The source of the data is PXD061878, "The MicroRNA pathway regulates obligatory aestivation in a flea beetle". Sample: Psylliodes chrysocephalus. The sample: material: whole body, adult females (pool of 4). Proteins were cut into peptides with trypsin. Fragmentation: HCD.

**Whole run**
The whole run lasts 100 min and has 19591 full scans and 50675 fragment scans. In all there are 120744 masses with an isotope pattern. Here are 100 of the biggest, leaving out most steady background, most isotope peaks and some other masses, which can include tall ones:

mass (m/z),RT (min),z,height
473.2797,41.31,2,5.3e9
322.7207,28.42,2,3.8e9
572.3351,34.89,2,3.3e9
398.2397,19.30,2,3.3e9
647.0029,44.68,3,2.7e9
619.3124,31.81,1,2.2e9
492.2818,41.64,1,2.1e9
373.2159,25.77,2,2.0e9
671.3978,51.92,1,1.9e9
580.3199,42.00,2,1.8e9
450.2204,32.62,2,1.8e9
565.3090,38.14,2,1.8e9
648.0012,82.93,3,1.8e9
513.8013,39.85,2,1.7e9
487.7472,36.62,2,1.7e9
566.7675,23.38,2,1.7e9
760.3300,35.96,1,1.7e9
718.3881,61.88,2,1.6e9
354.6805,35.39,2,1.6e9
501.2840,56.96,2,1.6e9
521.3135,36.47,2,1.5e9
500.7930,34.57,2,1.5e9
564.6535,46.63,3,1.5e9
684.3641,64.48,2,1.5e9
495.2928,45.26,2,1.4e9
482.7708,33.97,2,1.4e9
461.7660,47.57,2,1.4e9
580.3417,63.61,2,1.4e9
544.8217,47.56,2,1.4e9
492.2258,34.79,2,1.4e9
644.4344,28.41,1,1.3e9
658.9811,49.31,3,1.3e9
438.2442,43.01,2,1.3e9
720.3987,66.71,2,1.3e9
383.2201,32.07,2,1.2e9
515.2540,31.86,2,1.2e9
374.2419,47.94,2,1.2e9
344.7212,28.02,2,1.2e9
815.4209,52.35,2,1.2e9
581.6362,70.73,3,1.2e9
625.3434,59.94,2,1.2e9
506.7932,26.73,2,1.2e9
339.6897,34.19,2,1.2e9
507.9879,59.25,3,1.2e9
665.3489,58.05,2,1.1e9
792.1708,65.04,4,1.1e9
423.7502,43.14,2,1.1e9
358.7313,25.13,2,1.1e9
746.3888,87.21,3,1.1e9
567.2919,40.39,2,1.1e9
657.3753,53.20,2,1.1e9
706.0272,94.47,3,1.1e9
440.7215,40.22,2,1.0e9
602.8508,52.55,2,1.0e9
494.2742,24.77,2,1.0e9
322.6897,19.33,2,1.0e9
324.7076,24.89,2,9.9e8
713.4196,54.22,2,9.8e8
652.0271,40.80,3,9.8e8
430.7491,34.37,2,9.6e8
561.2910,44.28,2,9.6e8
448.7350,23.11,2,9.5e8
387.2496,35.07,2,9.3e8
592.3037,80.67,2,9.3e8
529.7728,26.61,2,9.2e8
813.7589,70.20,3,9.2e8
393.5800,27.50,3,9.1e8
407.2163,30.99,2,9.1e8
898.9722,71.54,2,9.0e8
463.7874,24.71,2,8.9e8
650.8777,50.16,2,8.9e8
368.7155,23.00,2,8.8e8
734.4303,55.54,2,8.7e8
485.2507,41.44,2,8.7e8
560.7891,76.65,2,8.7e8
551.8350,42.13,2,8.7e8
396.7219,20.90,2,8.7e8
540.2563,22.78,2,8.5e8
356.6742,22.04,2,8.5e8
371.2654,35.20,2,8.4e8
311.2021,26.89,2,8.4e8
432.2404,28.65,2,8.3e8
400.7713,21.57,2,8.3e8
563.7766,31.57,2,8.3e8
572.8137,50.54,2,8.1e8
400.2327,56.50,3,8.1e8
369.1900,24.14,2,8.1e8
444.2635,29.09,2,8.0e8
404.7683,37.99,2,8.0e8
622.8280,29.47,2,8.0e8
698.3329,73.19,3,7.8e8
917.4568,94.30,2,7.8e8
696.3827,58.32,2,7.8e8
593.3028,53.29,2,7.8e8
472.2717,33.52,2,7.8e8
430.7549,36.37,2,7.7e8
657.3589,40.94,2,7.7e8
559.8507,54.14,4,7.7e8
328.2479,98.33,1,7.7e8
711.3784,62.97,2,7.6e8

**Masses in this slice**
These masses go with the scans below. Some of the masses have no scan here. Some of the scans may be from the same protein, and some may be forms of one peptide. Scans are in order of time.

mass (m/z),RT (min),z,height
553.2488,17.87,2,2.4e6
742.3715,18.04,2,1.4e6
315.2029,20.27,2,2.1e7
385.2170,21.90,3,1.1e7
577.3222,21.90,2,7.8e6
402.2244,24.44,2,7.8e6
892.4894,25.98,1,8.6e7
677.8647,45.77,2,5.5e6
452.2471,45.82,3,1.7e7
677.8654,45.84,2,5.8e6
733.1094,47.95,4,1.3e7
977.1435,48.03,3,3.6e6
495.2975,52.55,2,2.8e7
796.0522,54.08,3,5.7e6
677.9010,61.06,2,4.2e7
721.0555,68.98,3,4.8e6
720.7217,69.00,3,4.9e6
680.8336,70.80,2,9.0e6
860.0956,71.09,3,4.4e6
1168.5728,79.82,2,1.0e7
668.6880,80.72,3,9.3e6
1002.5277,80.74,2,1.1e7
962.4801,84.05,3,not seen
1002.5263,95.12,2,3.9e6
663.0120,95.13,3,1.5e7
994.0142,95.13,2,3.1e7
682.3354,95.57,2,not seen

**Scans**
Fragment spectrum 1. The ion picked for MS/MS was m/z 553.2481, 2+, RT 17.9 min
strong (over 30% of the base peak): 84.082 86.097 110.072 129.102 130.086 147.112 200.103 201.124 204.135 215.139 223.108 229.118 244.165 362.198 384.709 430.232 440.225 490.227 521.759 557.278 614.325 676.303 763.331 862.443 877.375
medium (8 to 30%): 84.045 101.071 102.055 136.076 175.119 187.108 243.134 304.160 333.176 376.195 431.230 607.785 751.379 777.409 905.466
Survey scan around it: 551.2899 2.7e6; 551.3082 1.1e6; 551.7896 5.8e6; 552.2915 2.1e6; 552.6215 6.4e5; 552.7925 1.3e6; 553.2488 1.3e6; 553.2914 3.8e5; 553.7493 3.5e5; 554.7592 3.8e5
Candidate: VENSWGEER
Probability correct: 0.99
Source protein: Bleomycin hydrolase (PSYICH_LOCUS9097, A0A9P0CQS6)
Interpreted peaks: 175.119: y1 +R, 304.160: y2 +E, 490.227: y4 +GE, 676.303: y5 +W, 763.331: y6 +S, 877.375: y7 +N, 229.118: b2 +VE, 201.124: a2, 84.045: imm E-18, 102.055: imm E

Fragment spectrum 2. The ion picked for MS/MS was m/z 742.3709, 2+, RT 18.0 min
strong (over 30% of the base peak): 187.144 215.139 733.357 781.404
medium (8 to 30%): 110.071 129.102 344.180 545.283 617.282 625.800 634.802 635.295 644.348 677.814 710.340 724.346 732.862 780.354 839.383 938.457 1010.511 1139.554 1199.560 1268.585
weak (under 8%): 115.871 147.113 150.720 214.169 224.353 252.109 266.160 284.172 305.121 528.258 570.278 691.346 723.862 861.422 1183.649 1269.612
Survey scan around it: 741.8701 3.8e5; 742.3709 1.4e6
Candidate: TLEETQHVFNHK picked at isotope +1
Probability correct: 0.99
Source protein: Bleomycin hydrolase (PSYICH_LOCUS9097, A0A9P0CQS6)
Interpreted peaks: 147.113: y1 +K, 284.172: y2 +H, 545.283: y4 +FN, 644.348: y5 +V, 781.404: y6 +H, 1010.511: y8 +TQ, 1139.554: y9 +E, 570.278: y9^2+, 1268.585: y10 +E, 634.802: y10^2+, 691.346: y11^2+ +L, 215.139: b2 +TL, 344.180: b3 +E, 839.383: b7, 938.457: b8 +V, 1199.560: b10 +FN, 129.102: y1-18, 266.160: y2-18, 528.258: y4-17, 625.800: y10-18^2+, 187.144: a2, 732.862: prec-18^2+, 733.357: prec-17^2+, 252.109: int. NH, 110.071: imm H

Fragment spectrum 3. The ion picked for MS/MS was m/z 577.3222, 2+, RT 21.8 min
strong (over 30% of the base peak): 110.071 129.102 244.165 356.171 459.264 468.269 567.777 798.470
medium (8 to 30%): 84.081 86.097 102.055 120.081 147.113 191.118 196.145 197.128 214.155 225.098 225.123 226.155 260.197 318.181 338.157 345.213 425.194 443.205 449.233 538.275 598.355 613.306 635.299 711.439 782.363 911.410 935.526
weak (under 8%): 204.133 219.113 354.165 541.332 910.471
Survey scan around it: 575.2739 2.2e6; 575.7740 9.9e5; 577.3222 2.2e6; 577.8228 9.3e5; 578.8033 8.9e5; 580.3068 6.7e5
Candidate: AFHSIGPVTPK
Probability correct: 0.99
Source protein: Bleomycin hydrolase (PSYICH_LOCUS9097, A0A9P0CQS6)
Interpreted peaks: 147.113: y1 +K, 244.165: y2 +P, 345.213: y3 +T, 541.332: y5 +PV, 598.355: y6 +G, 711.439: y7 +I, 798.470: y8 +S, 935.526: y9 +H, 468.269: y9^2+, 219.113: b2 +AF, 356.171: b3 +H, 443.205: b4 +S, 613.306: b6 +IG, 910.471: b9 +PVT, 129.102: y1-18, 226.155: y2-18, 459.264: y9-18^2+, 338.157: b3-18, 425.194: b4-18, 538.275: b5-18, 191.118: a2, 197.128: int. PV, 225.098: int. HS, 84.081: imm K-17, 86.097: imm L/I, 110.071: imm H, 120.081: imm F

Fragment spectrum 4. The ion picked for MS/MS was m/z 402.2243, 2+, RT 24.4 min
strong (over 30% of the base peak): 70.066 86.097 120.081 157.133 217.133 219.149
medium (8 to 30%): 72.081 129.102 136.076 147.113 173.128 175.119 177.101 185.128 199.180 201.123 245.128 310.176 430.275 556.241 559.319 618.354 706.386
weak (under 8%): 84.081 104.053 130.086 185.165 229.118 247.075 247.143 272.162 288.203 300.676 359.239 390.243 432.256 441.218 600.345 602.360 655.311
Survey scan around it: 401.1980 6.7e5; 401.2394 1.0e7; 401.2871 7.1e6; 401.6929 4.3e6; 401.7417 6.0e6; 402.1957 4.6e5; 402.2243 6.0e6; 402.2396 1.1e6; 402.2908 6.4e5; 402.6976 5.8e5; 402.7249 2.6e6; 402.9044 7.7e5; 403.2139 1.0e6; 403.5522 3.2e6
Candidate: PFEAALR
Probability correct: 0.99
Source protein: Bleomycin hydrolase (PSYICH_LOCUS9097, A0A9P0CQS6)
Interpreted peaks: 175.119: y1 +R, 288.203: y2 +L, 359.239: y3 +A, 430.275: y4 +A, 559.319: y5 +E, 706.386: y6 +F, 245.128: b2 +PF, 217.133: a2, 157.133: int. AL-28, 185.128: int. AL, 70.066: imm P, 86.097: imm L/I, 120.081: imm F

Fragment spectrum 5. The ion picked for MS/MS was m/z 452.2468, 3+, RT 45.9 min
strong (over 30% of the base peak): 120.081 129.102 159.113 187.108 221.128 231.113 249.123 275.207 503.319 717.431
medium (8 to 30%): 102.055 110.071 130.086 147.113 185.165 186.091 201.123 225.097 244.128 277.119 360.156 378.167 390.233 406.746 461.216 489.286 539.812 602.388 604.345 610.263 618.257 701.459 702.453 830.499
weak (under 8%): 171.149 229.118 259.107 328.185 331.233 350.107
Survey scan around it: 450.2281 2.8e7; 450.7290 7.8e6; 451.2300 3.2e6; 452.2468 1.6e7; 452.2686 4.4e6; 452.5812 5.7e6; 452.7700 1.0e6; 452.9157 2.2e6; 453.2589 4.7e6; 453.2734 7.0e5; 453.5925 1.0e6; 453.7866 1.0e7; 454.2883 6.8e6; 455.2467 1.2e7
Candidate: EFTFEVVIDKK
Probability correct: 0.99
Source protein: Bleomycin hydrolase (PSYICH_LOCUS9097, A0A9P0CQS6)
Interpreted peaks: 147.113: y1 +K, 275.207: y2 +K, 390.233: y3 +D, 503.319: y4 +I, 602.388: y5 +V, 701.459: y6 +V, 830.499: y7 +E, 489.286: y8^2+ +F, 539.812: y9^2+ +T, 277.119: b2 +EF, 378.167: b3 +T, 129.102: y1-18, 130.086: y1-17, 187.108: y3-17^2+, 406.746: y7-18^2+, 604.345: y10-18^2+, 259.107: b2-18, 360.156: b3-18, 102.055: a1, 249.123: a2, 201.123: int. EV-28, 229.118: int. EV, 244.128: int. DK, 328.185: int. EVV, 120.081: imm F

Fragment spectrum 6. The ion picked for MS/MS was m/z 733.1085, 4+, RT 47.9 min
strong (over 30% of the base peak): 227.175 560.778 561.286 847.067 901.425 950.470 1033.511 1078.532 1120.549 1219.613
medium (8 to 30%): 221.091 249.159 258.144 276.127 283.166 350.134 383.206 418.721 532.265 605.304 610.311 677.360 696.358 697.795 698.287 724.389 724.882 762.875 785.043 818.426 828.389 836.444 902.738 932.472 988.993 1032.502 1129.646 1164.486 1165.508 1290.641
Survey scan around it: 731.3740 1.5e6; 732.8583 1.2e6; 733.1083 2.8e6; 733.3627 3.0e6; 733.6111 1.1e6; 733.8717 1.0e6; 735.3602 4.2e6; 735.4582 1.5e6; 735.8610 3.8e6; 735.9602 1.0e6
Candidate: LLYGESAMSHAMVFTAVSTNEKGEVEK picked at isotope +1
Probability correct: 0.99
Source protein: Bleomycin hydrolase (PSYICH_LOCUS9097, A0A9P0CQS6)
Interpreted peaks: 561.286: y5, 818.426: y7 +EK, 932.472: y8 +N, 1033.511: y9 +T, 1120.549: y10 +S, 560.778: y10^2+, 1219.613: y11 +V, 610.311: y11^2+, 1290.641: y12 +A, 696.358: y13^2+ +T, 988.993: y18^2+, 1032.502: y19^2+ +S, 785.043: y22^3+ +SAM, 847.067: y24^3+ +GE, 901.425: y25^3+ +Y, 227.175: b2 +LL, 258.144: y2-18, 221.091: int. YG, 350.134: int. YGE

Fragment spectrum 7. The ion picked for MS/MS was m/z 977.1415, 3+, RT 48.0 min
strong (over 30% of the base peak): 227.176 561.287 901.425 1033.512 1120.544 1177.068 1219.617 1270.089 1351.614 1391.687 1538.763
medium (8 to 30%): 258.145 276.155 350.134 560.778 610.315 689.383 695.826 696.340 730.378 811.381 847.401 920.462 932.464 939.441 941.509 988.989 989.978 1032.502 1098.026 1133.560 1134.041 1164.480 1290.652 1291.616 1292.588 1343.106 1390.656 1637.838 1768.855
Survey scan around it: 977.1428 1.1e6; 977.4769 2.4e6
Candidate: LLYGESAMSHAMVFTAVSTNEKGEVEK picked at isotope +1
Probability correct: 0.99
Source protein: Bleomycin hydrolase (PSYICH_LOCUS9097, A0A9P0CQS6)
Interpreted peaks: 276.155: y2 +EK, 561.287: y5 +GEV, 689.383: y6 +K, 932.464: y8 +NE, 1033.512: y9 +T, 1120.544: y10 +S, 560.778: y10^2+, 1219.617: y11 +V, 610.315: y11^2+, 1290.652: y12 +A, 1391.687: y13 +T, 1538.763: y14 +F, 1637.838: y15 +V, 1768.855: y16 +M, 920.462: y17^2+ +A, 988.989: y18^2+ +H, 1032.502: y19^2+ +S, 1098.026: y20^2+ +M, 1133.560: y21^2+ +A, 1177.068: y22^2+ +S, 1270.089: y24^2+ +GE, 1351.614: y25^2+ +Y, 227.176: b2 +LL, 1390.656: b13, 695.826: b13^2+, 258.145: y2-18, 1343.106: y25-17^2+, 847.401: b8-18, 939.441: b18-18^2+, 989.978: b19-18^2+, 350.134: int. YGE

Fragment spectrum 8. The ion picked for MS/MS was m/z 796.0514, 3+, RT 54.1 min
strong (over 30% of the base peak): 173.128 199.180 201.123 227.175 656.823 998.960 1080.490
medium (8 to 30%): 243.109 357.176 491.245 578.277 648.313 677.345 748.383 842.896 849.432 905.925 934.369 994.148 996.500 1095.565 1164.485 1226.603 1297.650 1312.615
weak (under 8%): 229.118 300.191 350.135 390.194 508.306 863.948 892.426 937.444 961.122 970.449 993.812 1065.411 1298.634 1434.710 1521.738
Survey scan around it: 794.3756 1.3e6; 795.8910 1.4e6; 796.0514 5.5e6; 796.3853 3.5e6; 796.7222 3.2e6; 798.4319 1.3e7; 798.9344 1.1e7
Candidate: LLYGESAMSHAMVFTAVSTNEK
Probability correct: 0.99
Source protein: Bleomycin hydrolase (PSYICH_LOCUS9097, A0A9P0CQS6)
Interpreted peaks: 390.194: y3 +NEK, 491.245: y4 +T, 578.277: y5 +S, 677.345: y6 +V, 748.383: y7 +A, 849.432: y8 +T, 996.500: y9 +F, 1095.565: y10 +V, 1226.603: y11 +M, 1297.650: y12 +A, 1434.710: y13 +H, 1521.738: y14 +S, 905.925: y17^2+ +SAM, 970.449: y18^2+ +E, 1080.490: y20^2+ +YG, 227.175: b2 +LL, 199.180: a2, 350.135: int. YGE

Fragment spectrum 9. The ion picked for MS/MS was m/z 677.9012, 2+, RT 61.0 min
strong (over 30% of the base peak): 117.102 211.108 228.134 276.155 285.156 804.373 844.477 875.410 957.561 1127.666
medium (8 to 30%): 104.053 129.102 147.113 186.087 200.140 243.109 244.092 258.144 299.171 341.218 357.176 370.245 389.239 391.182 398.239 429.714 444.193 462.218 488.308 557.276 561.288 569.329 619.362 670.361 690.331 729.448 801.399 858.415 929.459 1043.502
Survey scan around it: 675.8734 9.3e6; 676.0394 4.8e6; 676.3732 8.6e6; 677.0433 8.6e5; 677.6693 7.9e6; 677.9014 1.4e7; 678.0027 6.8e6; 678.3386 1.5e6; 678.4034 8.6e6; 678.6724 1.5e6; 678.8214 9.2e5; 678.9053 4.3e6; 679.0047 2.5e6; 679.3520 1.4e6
Candidate: VQGILDQLVLEK
Probability correct: 0.99
Source protein: Bleomycin hydrolase (PSYICH_LOCUS9097, A0A9P0CQS6)
Interpreted peaks: 147.113: y1 +K, 276.155: y2 +E, 389.239: y3 +L, 488.308: y4 +V, 729.448: y6 +QL, 844.477: y7 +D, 957.561: y8 +L, 1127.666: y10 +GI, 228.134: b2 +VQ, 285.156: b3 +G, 398.239: b4 +I, 129.102: y1-18, 258.144: y2-18, 619.362: y11-18^2+, 211.108: b2-17, 200.140: a2, 370.245: a4, 186.087: int. QG, 244.092: int. DQ, 299.171: int. QGI, 341.218: int. QLV, 357.176: int. LDQ
Another precursor seems to contribute: IPC[Carbamidomethyl]SVLMGANLANEVADEK [z=3] - 391.182: y3, 462.218: y4, 557.276: b5, 561.288: y5, 670.361: b6, 690.331: y6, 801.399: b7, 804.373: y7, 858.415: b8, 875.410: y8, 929.459: b9, 1043.502: b10

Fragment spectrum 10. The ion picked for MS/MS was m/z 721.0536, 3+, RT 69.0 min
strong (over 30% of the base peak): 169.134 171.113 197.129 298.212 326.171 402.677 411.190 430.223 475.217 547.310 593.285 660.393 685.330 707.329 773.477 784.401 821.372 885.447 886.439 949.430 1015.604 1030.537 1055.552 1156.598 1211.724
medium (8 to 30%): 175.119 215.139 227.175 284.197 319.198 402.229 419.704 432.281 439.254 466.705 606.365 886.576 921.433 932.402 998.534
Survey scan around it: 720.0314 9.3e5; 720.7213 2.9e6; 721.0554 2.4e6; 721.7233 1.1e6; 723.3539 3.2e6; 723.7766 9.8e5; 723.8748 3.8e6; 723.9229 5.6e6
Candidate: RC[Carbamidomethyl]IYNNQPVELLLDLTAK picked at isotope +1
Probability correct: 0.99
Source protein: Bleomycin hydrolase (PSYICH_LOCUS9097, A0A9P0CQS6)
Interpreted peaks: 319.198: y3 +TAK, 432.281: y4 +L, 547.310: y5 +D, 660.393: y6 +L, 773.477: y7 +L, 1015.604: y9 +EL, 1211.724: y11 +PV, 606.365: y11^2+, 430.223: b3 +RC[Carbamidomethyl]I, 593.285: b4 +Y, 707.329: b5 +N, 821.372: b6 +N, 411.190: b6^2+, 949.430: b7 +Q, 475.217: b7^2+, 402.677: b6-17^2+, 932.402: b7-17, 466.705: b7-17^2+, 402.229: a3, 921.433: a7, 169.134: int. PV-28, 197.129: int. PV, 215.139: int. LT, 227.175: int. LL, 326.171: int. PVE, 439.254: int. PVEL

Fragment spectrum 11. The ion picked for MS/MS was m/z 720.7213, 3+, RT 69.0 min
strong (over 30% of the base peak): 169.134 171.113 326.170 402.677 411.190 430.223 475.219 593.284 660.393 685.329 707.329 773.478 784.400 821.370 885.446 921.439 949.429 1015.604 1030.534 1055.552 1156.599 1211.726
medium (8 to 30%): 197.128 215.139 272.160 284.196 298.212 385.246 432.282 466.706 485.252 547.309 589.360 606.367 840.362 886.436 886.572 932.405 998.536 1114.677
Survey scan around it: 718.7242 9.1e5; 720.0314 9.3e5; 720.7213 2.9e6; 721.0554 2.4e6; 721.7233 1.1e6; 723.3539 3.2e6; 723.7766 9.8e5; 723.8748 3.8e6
Candidate: RC[Carbamidomethyl]IYNNQPVELLLDLTAK
Probability correct: 0.99
Source protein: Bleomycin hydrolase (PSYICH_LOCUS9097, A0A9P0CQS6)
Interpreted peaks: 432.282: y4, 547.309: y5 +D, 660.393: y6 +L, 773.478: y7 +L, 1015.604: y9 +EL, 1114.677: y10 +V, 1211.726: y11 +P, 606.367: y11^2+, 430.223: b3 +RC[Carbamidomethyl]I, 593.284: b4 +Y, 707.329: b5 +N, 821.370: b6 +N, 411.190: b6^2+, 949.429: b7 +Q, 475.219: b7^2+, 402.677: b6-17^2+, 932.405: b7-17, 466.706: b7-17^2+, 921.439: a7, 169.134: int. PV-28, 197.128: int. PV, 215.139: int. LT, 326.170: int. PVE

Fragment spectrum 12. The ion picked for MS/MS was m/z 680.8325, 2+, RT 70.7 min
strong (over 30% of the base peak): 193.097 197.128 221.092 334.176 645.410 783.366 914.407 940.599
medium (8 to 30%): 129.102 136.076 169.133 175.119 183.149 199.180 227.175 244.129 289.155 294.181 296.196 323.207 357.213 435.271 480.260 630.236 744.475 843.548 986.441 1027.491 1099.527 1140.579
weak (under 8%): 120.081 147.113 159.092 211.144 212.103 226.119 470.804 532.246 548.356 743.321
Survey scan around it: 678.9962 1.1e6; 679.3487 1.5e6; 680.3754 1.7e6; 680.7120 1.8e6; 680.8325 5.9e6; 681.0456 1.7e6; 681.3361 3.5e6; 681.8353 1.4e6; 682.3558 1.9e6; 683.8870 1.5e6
Candidate: GYLIMTSDWFK
Probability correct: 0.99
Source protein: Bleomycin hydrolase (PSYICH_LOCUS9097, A0A9P0CQS6)
Interpreted peaks: 147.113: y1 +K, 294.181: y2 +F, 480.260: y3 +W, 783.366: y6 +TSD, 914.407: y7 +M, 1027.491: y8 +I, 1140.579: y9 +L, 221.092: b2 +GY, 334.176: b3 +L, 129.102: y1-18, 193.097: a2, 199.180: int. LI-28, 227.175: int. LI, 120.081: imm F, 136.076: imm Y, 159.092: imm W

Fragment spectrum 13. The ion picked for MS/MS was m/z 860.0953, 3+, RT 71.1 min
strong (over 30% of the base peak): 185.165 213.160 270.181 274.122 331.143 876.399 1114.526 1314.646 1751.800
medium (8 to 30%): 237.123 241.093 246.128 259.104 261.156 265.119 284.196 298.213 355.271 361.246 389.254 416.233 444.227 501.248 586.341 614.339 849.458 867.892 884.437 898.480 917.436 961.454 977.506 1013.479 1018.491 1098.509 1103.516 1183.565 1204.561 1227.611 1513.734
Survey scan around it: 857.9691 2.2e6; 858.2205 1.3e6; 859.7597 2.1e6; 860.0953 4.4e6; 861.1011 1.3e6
Candidate: IVGIC[Carbamidomethyl]LGIPSESFTWSYYDKNK picked at isotope +1
Probability correct: 0.90
Source protein: Bleomycin hydrolase (PSYICH_LOCUS9097, A0A9P0CQS6)
Interpreted peaks: 261.156: y2 +NK, 389.254: y3 +K, 917.436: y7, 1103.516: y8 +W, 1204.561: y9 +T, 1751.800: y14, 876.399: y14^2+, 961.454: y16^2+ +GI, 213.160: b2 +IV, 270.181: b3 +G, 867.892: y14-17^2+, 185.165: a2, 246.128: int. IC[Carbamidomethyl]-28, 274.122: int. IC[Carbamidomethyl], 284.196: int. LGI, 331.143: int. GIC[Carbamidomethyl], 444.227: int. GIC[Carbamidomethyl]L

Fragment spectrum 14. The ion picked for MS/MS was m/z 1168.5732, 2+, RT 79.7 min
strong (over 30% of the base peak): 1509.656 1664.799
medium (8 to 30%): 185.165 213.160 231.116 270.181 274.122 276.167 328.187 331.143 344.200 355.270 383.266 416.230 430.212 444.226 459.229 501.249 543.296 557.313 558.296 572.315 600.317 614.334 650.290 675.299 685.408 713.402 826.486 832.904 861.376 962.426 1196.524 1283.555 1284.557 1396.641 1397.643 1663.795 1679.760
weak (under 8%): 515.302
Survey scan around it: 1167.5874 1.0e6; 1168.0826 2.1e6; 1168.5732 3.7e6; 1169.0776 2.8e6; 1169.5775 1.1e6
Candidate: IVGIC[Carbamidomethyl]LGIPSESFTWSYYDK picked at isotope +1
Probability correct: 0.99
Source protein: Bleomycin hydrolase (PSYICH_LOCUS9097, A0A9P0CQS6)
Interpreted peaks: 675.299: y5, 861.376: y6 +W, 962.426: y7 +T, 1196.524: y9 +SF, 1509.656: y12 +PSE, 1679.760: y14 +GI, 213.160: b2 +IV, 270.181: b3 +G, 383.266: b4 +I, 543.296: b5 +C[Carbamidomethyl], 713.402: b7 +LG, 826.486: b8 +I, 185.165: a2, 355.270: a4, 515.302: a5, 685.408: a7, 331.143: int. GIC[Carbamidomethyl], 430.212: int. VGIC[Carbamidomethyl], 444.226: int. GIC[Carbamidomethyl]L

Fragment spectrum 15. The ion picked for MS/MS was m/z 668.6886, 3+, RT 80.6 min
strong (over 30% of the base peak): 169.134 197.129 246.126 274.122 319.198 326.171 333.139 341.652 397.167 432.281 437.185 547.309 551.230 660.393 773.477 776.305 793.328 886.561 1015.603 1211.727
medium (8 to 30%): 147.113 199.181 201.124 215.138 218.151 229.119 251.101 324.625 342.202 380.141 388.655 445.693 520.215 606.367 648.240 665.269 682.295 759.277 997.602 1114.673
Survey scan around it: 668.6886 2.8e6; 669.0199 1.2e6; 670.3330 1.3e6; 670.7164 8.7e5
Compared with scan 11, this peptide measures about 156.10 Da lighter. Shared peaks include that scan's y4, y5, y6, y7, y9, y10, y11 and y11^2+. Moved by the same mass: scan 11's b3 to 274.122 (b2 here), b4 to 437.185 (b3 here), b5 to 551.230 (b4 here), b6 to 665.269 (b5 here), b7 to 793.328 (b6 here).
Candidate: C[Carbamidomethyl]IYNNQPVELLLDLTAK
Probability correct: 0.99
Source protein: Bleomycin hydrolase (PSYICH_LOCUS9097, A0A9P0CQS6)
Interpreted peaks: 147.113: y1 +K, 218.151: y2 +A, 319.198: y3 +T, 432.281: y4 +L, 547.309: y5 +D, 660.393: y6 +L, 773.477: y7 +L, 886.561: y8 +L, 1015.603: y9 +E, 1114.673: y10 +V, 1211.727: y11 +P, 606.367: y11^2+, 274.122: b2 +C[Carbamidomethyl]I, 437.185: b3 +Y, 551.230: b4 +N, 665.269: b5 +N, 793.328: b6 +Q, 201.124: y2-17, 997.602: y9-18, 648.240: b5-17, 776.305: b6-17, 246.126: a2, 169.134: int. PV-28, 197.129: int. PV, 215.138: int. LT, 229.119: int. VE, 326.171: int. PVE, 342.202: int. VEL, 520.215: int. YNNQ

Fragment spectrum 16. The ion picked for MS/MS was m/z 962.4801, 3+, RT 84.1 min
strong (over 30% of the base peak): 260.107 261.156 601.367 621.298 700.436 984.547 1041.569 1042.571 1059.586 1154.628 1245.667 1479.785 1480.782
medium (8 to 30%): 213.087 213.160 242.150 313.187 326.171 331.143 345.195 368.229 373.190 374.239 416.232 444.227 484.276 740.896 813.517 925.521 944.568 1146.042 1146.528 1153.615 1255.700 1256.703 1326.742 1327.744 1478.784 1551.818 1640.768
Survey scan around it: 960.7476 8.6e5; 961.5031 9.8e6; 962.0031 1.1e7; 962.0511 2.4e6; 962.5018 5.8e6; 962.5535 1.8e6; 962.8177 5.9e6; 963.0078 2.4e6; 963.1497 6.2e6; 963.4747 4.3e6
Candidate: LVSFLLHDPTC[Carbamidomethyl]DGGQWDMLVNLINK
Probability correct: 0.90
Source protein: Bleomycin hydrolase (PSYICH_LOCUS9097, A0A9P0CQS6)
Interpreted peaks: 261.156: y2 +NK, 374.239: y3 +I, 601.367: y5 +NL, 700.436: y6 +V, 813.517: y7 +L, 944.568: y8 +M, 1059.586: y9 +D, 1245.667: y10 +W, 213.160: b2 +LV, 925.521: b8, 1640.768: b15, 1041.569: y9-18, 213.087: int. DP, 1042.571: y9-18 M+1
Another precursor seems to contribute: AMGLAPDLPEDLYYLIK [z=2] - 260.107: b3, 373.190: b4, 444.227: b5, 1153.615: y9, 1478.784: y12

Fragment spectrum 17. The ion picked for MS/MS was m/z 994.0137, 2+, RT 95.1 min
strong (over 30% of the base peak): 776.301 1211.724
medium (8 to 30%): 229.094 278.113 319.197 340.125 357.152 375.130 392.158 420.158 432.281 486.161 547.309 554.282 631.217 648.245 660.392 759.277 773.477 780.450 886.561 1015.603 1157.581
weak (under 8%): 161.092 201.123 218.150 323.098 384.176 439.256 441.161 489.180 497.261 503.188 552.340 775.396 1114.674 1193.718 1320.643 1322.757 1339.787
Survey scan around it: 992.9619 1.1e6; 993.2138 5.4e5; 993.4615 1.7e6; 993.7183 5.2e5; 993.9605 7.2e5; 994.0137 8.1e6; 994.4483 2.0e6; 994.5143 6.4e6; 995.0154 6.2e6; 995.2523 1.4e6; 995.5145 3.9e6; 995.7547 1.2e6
Against scan 15, this peptide measures about 17.03 Da lighter. Shared peaks include that scan's y4, y5, y6, y7, y8, y9, y10 and y11. Moved by the same mass: scan 15's b3 to 420.158, b5 to 648.245, b6 to 776.301.
Candidate: C[Pyro-carbamidomethyl]IYNNQPVELLLDLTAK
Probability correct: 0.70
Source protein: Bleomycin hydrolase (PSYICH_LOCUS9097, A0A9P0CQS6), if the peptide is right
Interpreted peaks: 218.150: y2 +AK, 319.197: y3 +T, 432.281: y4 +L, 547.309: y5 +D, 660.392: y6 +L, 773.477: y7 +L, 886.561: y8 +L, 1015.603: y9 +E, 1114.674: y10 +V, 1211.724: y11 +P, 1339.787: y12 +Q, 420.158: b3 +C[Pyro-carbamidomethyl]IY, 648.245: b5 +NN, 776.301: b6 +Q, 201.123: y2-17, 1193.718: y11-18, 1322.757: y12-17, 631.217: b5-17, 759.277: b6-17, 229.094: int. NN, 278.113: int. YN, 357.152: int. NNQ, 392.158: int. YNN, 439.256: int. PVEL, 552.340: int. PVELL

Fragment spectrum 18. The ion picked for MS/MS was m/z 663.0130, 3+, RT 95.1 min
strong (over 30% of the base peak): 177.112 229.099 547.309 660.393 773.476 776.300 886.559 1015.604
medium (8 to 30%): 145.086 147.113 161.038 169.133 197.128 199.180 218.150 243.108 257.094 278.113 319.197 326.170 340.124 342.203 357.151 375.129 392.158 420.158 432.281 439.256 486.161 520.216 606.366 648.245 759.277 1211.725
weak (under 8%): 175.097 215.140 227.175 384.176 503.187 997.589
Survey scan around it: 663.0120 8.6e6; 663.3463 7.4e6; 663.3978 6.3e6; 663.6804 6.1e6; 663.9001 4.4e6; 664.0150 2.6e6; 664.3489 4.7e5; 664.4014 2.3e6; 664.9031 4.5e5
Relative to scan 15, this peptide measures about 17.03 Da lighter. Shared peaks include scan 15's y4, y5, y6, y7, y8, y9, y11 and y11^2+. Moved by the same mass: scan 15's b2 to 257.094, b3 to 420.158, b5 to 648.245, b6 to 776.300.
Candidate: C[Pyro-carbamidomethyl]IYNNQPVELLLDLTAK
Probability correct: 0.75
Source protein: Bleomycin hydrolase (PSYICH_LOCUS9097, A0A9P0CQS6), if the peptide is right
Interpreted peaks: 147.113: y1 +K, 218.150: y2 +A, 319.197: y3 +T, 432.281: y4 +L, 547.309: y5 +D, 660.393: y6 +L, 773.476: y7 +L, 886.559: y8 +L, 1015.604: y9 +E, 1211.725: y11 +PV, 606.366: y11^2+, 257.094: b2 +C[Pyro-carbamidomethyl]I, 420.158: b3 +Y, 648.245: b5 +NN, 776.300: b6 +Q, 997.589: y9-18, 759.277: b6-17, 229.099: a2, 169.133: int. PV-28, 197.128: int. PV, 199.180: int. LL-28, 215.140: int. LT, 227.175: int. LL, 243.108: int. NQ, 278.113: int. YN, 326.170: int. PVE, 342.203: int. VEL, 357.151: int. NNQ, 392.158: int. YNN, 439.256: int. PVEL, 520.216: int. YNNQ

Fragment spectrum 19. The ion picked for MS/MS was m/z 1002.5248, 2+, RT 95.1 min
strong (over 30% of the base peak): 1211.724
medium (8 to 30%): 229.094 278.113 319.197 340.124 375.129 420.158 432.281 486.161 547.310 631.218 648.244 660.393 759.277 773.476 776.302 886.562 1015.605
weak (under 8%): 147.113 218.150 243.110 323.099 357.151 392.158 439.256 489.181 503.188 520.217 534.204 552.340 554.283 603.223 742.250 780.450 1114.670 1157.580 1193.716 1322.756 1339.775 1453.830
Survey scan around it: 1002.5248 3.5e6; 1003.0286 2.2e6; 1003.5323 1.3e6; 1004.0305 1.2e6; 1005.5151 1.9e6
The same neutral mass as scan 15, at another charge, but 14 min later. Recurring here: scan 15's y4, y5, y6, y7, y8, y9, y10 and y11.
Candidate: C[Carbamidomethyl]IYNNQPVELLLDLTAK
Probability correct: 0.99
Source protein: Bleomycin hydrolase (PSYICH_LOCUS9097, A0A9P0CQS6)
Interpreted peaks: 147.113: y1 +K, 218.150: y2 +A, 319.197: y3 +T, 432.281: y4 +L, 547.310: y5 +D, 660.393: y6 +L, 773.476: y7 +L, 886.562: y8 +L, 1015.605: y9 +E, 1114.670: y10 +V, 1211.724: y11 +P, 1339.775: y12 +Q, 1453.830: y13 +N, 1193.716: y11-18, 1322.756: y12-17, 534.204: b4-17, 648.244: b5-17, 776.302: b6-17, 229.094: int. NN, 243.110: int. NQ, 278.113: int. YN, 357.151: int. NNQ, 392.158: int. YNN, 439.256: int. PVEL, 520.217: int. YNNQ, 552.340: int. PVELL

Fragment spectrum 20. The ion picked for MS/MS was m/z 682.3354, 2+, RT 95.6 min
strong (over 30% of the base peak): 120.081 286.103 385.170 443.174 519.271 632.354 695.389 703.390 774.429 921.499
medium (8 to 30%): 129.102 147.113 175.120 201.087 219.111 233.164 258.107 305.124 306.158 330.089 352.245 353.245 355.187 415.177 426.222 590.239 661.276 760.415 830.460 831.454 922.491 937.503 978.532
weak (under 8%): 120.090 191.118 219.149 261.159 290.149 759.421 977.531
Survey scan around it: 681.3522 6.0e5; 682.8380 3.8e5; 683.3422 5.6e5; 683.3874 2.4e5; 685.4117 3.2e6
Candidate: C[Pyro-carbamidomethyl]WIFAALNVMR
Probability correct: 0.75
Source protein: Bleomycin hydrolase (PSYICH_LOCUS9097, A0A9P0CQS6), if the peptide is right
Interpreted peaks: 175.120: y1 +R, 306.158: y2 +M, 519.271: y4 +NV, 632.354: y5 +L, 703.390: y6 +A, 774.429: y7 +A, 921.499: y8 +F, 330.089: b2 +C[Pyro-carbamidomethyl]W, 443.174: b3 +I, 590.239: b4 +F, 661.276: b5 +A, 415.177: a3, 191.118: int. FA-28, 219.111: int. FA, 233.164: int. IF-28, 261.159: int. IF, 290.149: int. FAA, 120.081: imm F

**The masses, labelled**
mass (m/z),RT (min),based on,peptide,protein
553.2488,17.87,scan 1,VENSWGEER,Bleomycin hydrolase (A0A9P0CQS6)
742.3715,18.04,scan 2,TLEETQHVFNHK picked at isotope +1,Bleomycin hydrolase (A0A9P0CQS6)
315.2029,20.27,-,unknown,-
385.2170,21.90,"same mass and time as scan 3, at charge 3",AFHSIGPVTPK,Bleomycin hydrolase (A0A9P0CQS6)
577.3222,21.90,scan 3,AFHSIGPVTPK,Bleomycin hydrolase (A0A9P0CQS6)
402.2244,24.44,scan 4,PFEAALR,Bleomycin hydrolase (A0A9P0CQS6)
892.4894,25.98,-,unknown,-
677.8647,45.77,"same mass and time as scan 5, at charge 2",EFTFEVVIDKK,Bleomycin hydrolase (A0A9P0CQS6)
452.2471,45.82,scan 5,EFTFEVVIDKK,Bleomycin hydrolase (A0A9P0CQS6)
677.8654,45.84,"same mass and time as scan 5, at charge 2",EFTFEVVIDKK,Bleomycin hydrolase (A0A9P0CQS6)
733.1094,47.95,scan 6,LLYGESAMSHAMVFTAVSTNEKGEVEK picked at isotope +1,Bleomycin hydrolase (A0A9P0CQS6)
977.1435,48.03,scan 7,LLYGESAMSHAMVFTAVSTNEKGEVEK picked at isotope +1,Bleomycin hydrolase (A0A9P0CQS6)
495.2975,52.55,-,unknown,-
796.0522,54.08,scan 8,LLYGESAMSHAMVFTAVSTNEK,Bleomycin hydrolase (A0A9P0CQS6)
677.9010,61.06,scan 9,VQGILDQLVLEK,Bleomycin hydrolase (A0A9P0CQS6)
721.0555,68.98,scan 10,RC[Carbamidomethyl]IYNNQPVELLLDLTAK picked at isotope +1,Bleomycin hydrolase (A0A9P0CQS6)
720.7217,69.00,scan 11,RC[Carbamidomethyl]IYNNQPVELLLDLTAK,Bleomycin hydrolase (A0A9P0CQS6)
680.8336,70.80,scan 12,GYLIMTSDWFK,Bleomycin hydrolase (A0A9P0CQS6)
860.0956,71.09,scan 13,IVGIC[Carbamidomethyl]LGIPSESFTWSYYDKNK picked at isotope +1,Bleomycin hydrolase (A0A9P0CQS6)
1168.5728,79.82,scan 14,IVGIC[Carbamidomethyl]LGIPSESFTWSYYDK picked at isotope +1,Bleomycin hydrolase (A0A9P0CQS6)
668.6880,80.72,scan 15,C[Carbamidomethyl]IYNNQPVELLLDLTAK,Bleomycin hydrolase (A0A9P0CQS6)
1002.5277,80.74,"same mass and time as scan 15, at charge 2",C[Carbamidomethyl]IYNNQPVELLLDLTAK,Bleomycin hydrolase (A0A9P0CQS6)
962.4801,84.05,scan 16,LVSFLLHDPTC[Carbamidomethyl]DGGQWDMLVNLINK,Bleomycin hydrolase (A0A9P0CQS6)
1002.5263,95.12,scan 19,C[Carbamidomethyl]IYNNQPVELLLDLTAK,Bleomycin hydrolase (A0A9P0CQS6)
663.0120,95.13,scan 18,C[Pyro-carbamidomethyl]IYNNQPVELLLDLTAK (uncertain),"Bleomycin hydrolase (A0A9P0CQS6), if the peptide is right"
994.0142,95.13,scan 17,C[Pyro-carbamidomethyl]IYNNQPVELLLDLTAK (uncertain),"Bleomycin hydrolase (A0A9P0CQS6), if the peptide is right"
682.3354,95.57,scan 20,C[Pyro-carbamidomethyl]WIFAALNVMR (uncertain),"Bleomycin hydrolase (A0A9P0CQS6), if the peptide is right"

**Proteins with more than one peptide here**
- Scans 1, 2, 3, 4, 5, 6, 7, 8, 9, 10, 11, 12, 13, 14, 15, 16 and 19: 14 peptides of Bleomycin hydrolase (PSYICH_LOCUS9097, A0A9P0CQS6). These scans cover residues 7-18, 41-47, 50-61, 137-161, 224-256, 302-319, 369-395, 398-406 and 410-431 of its 459 residues. Scans 17, 18 and 20 may belong here too.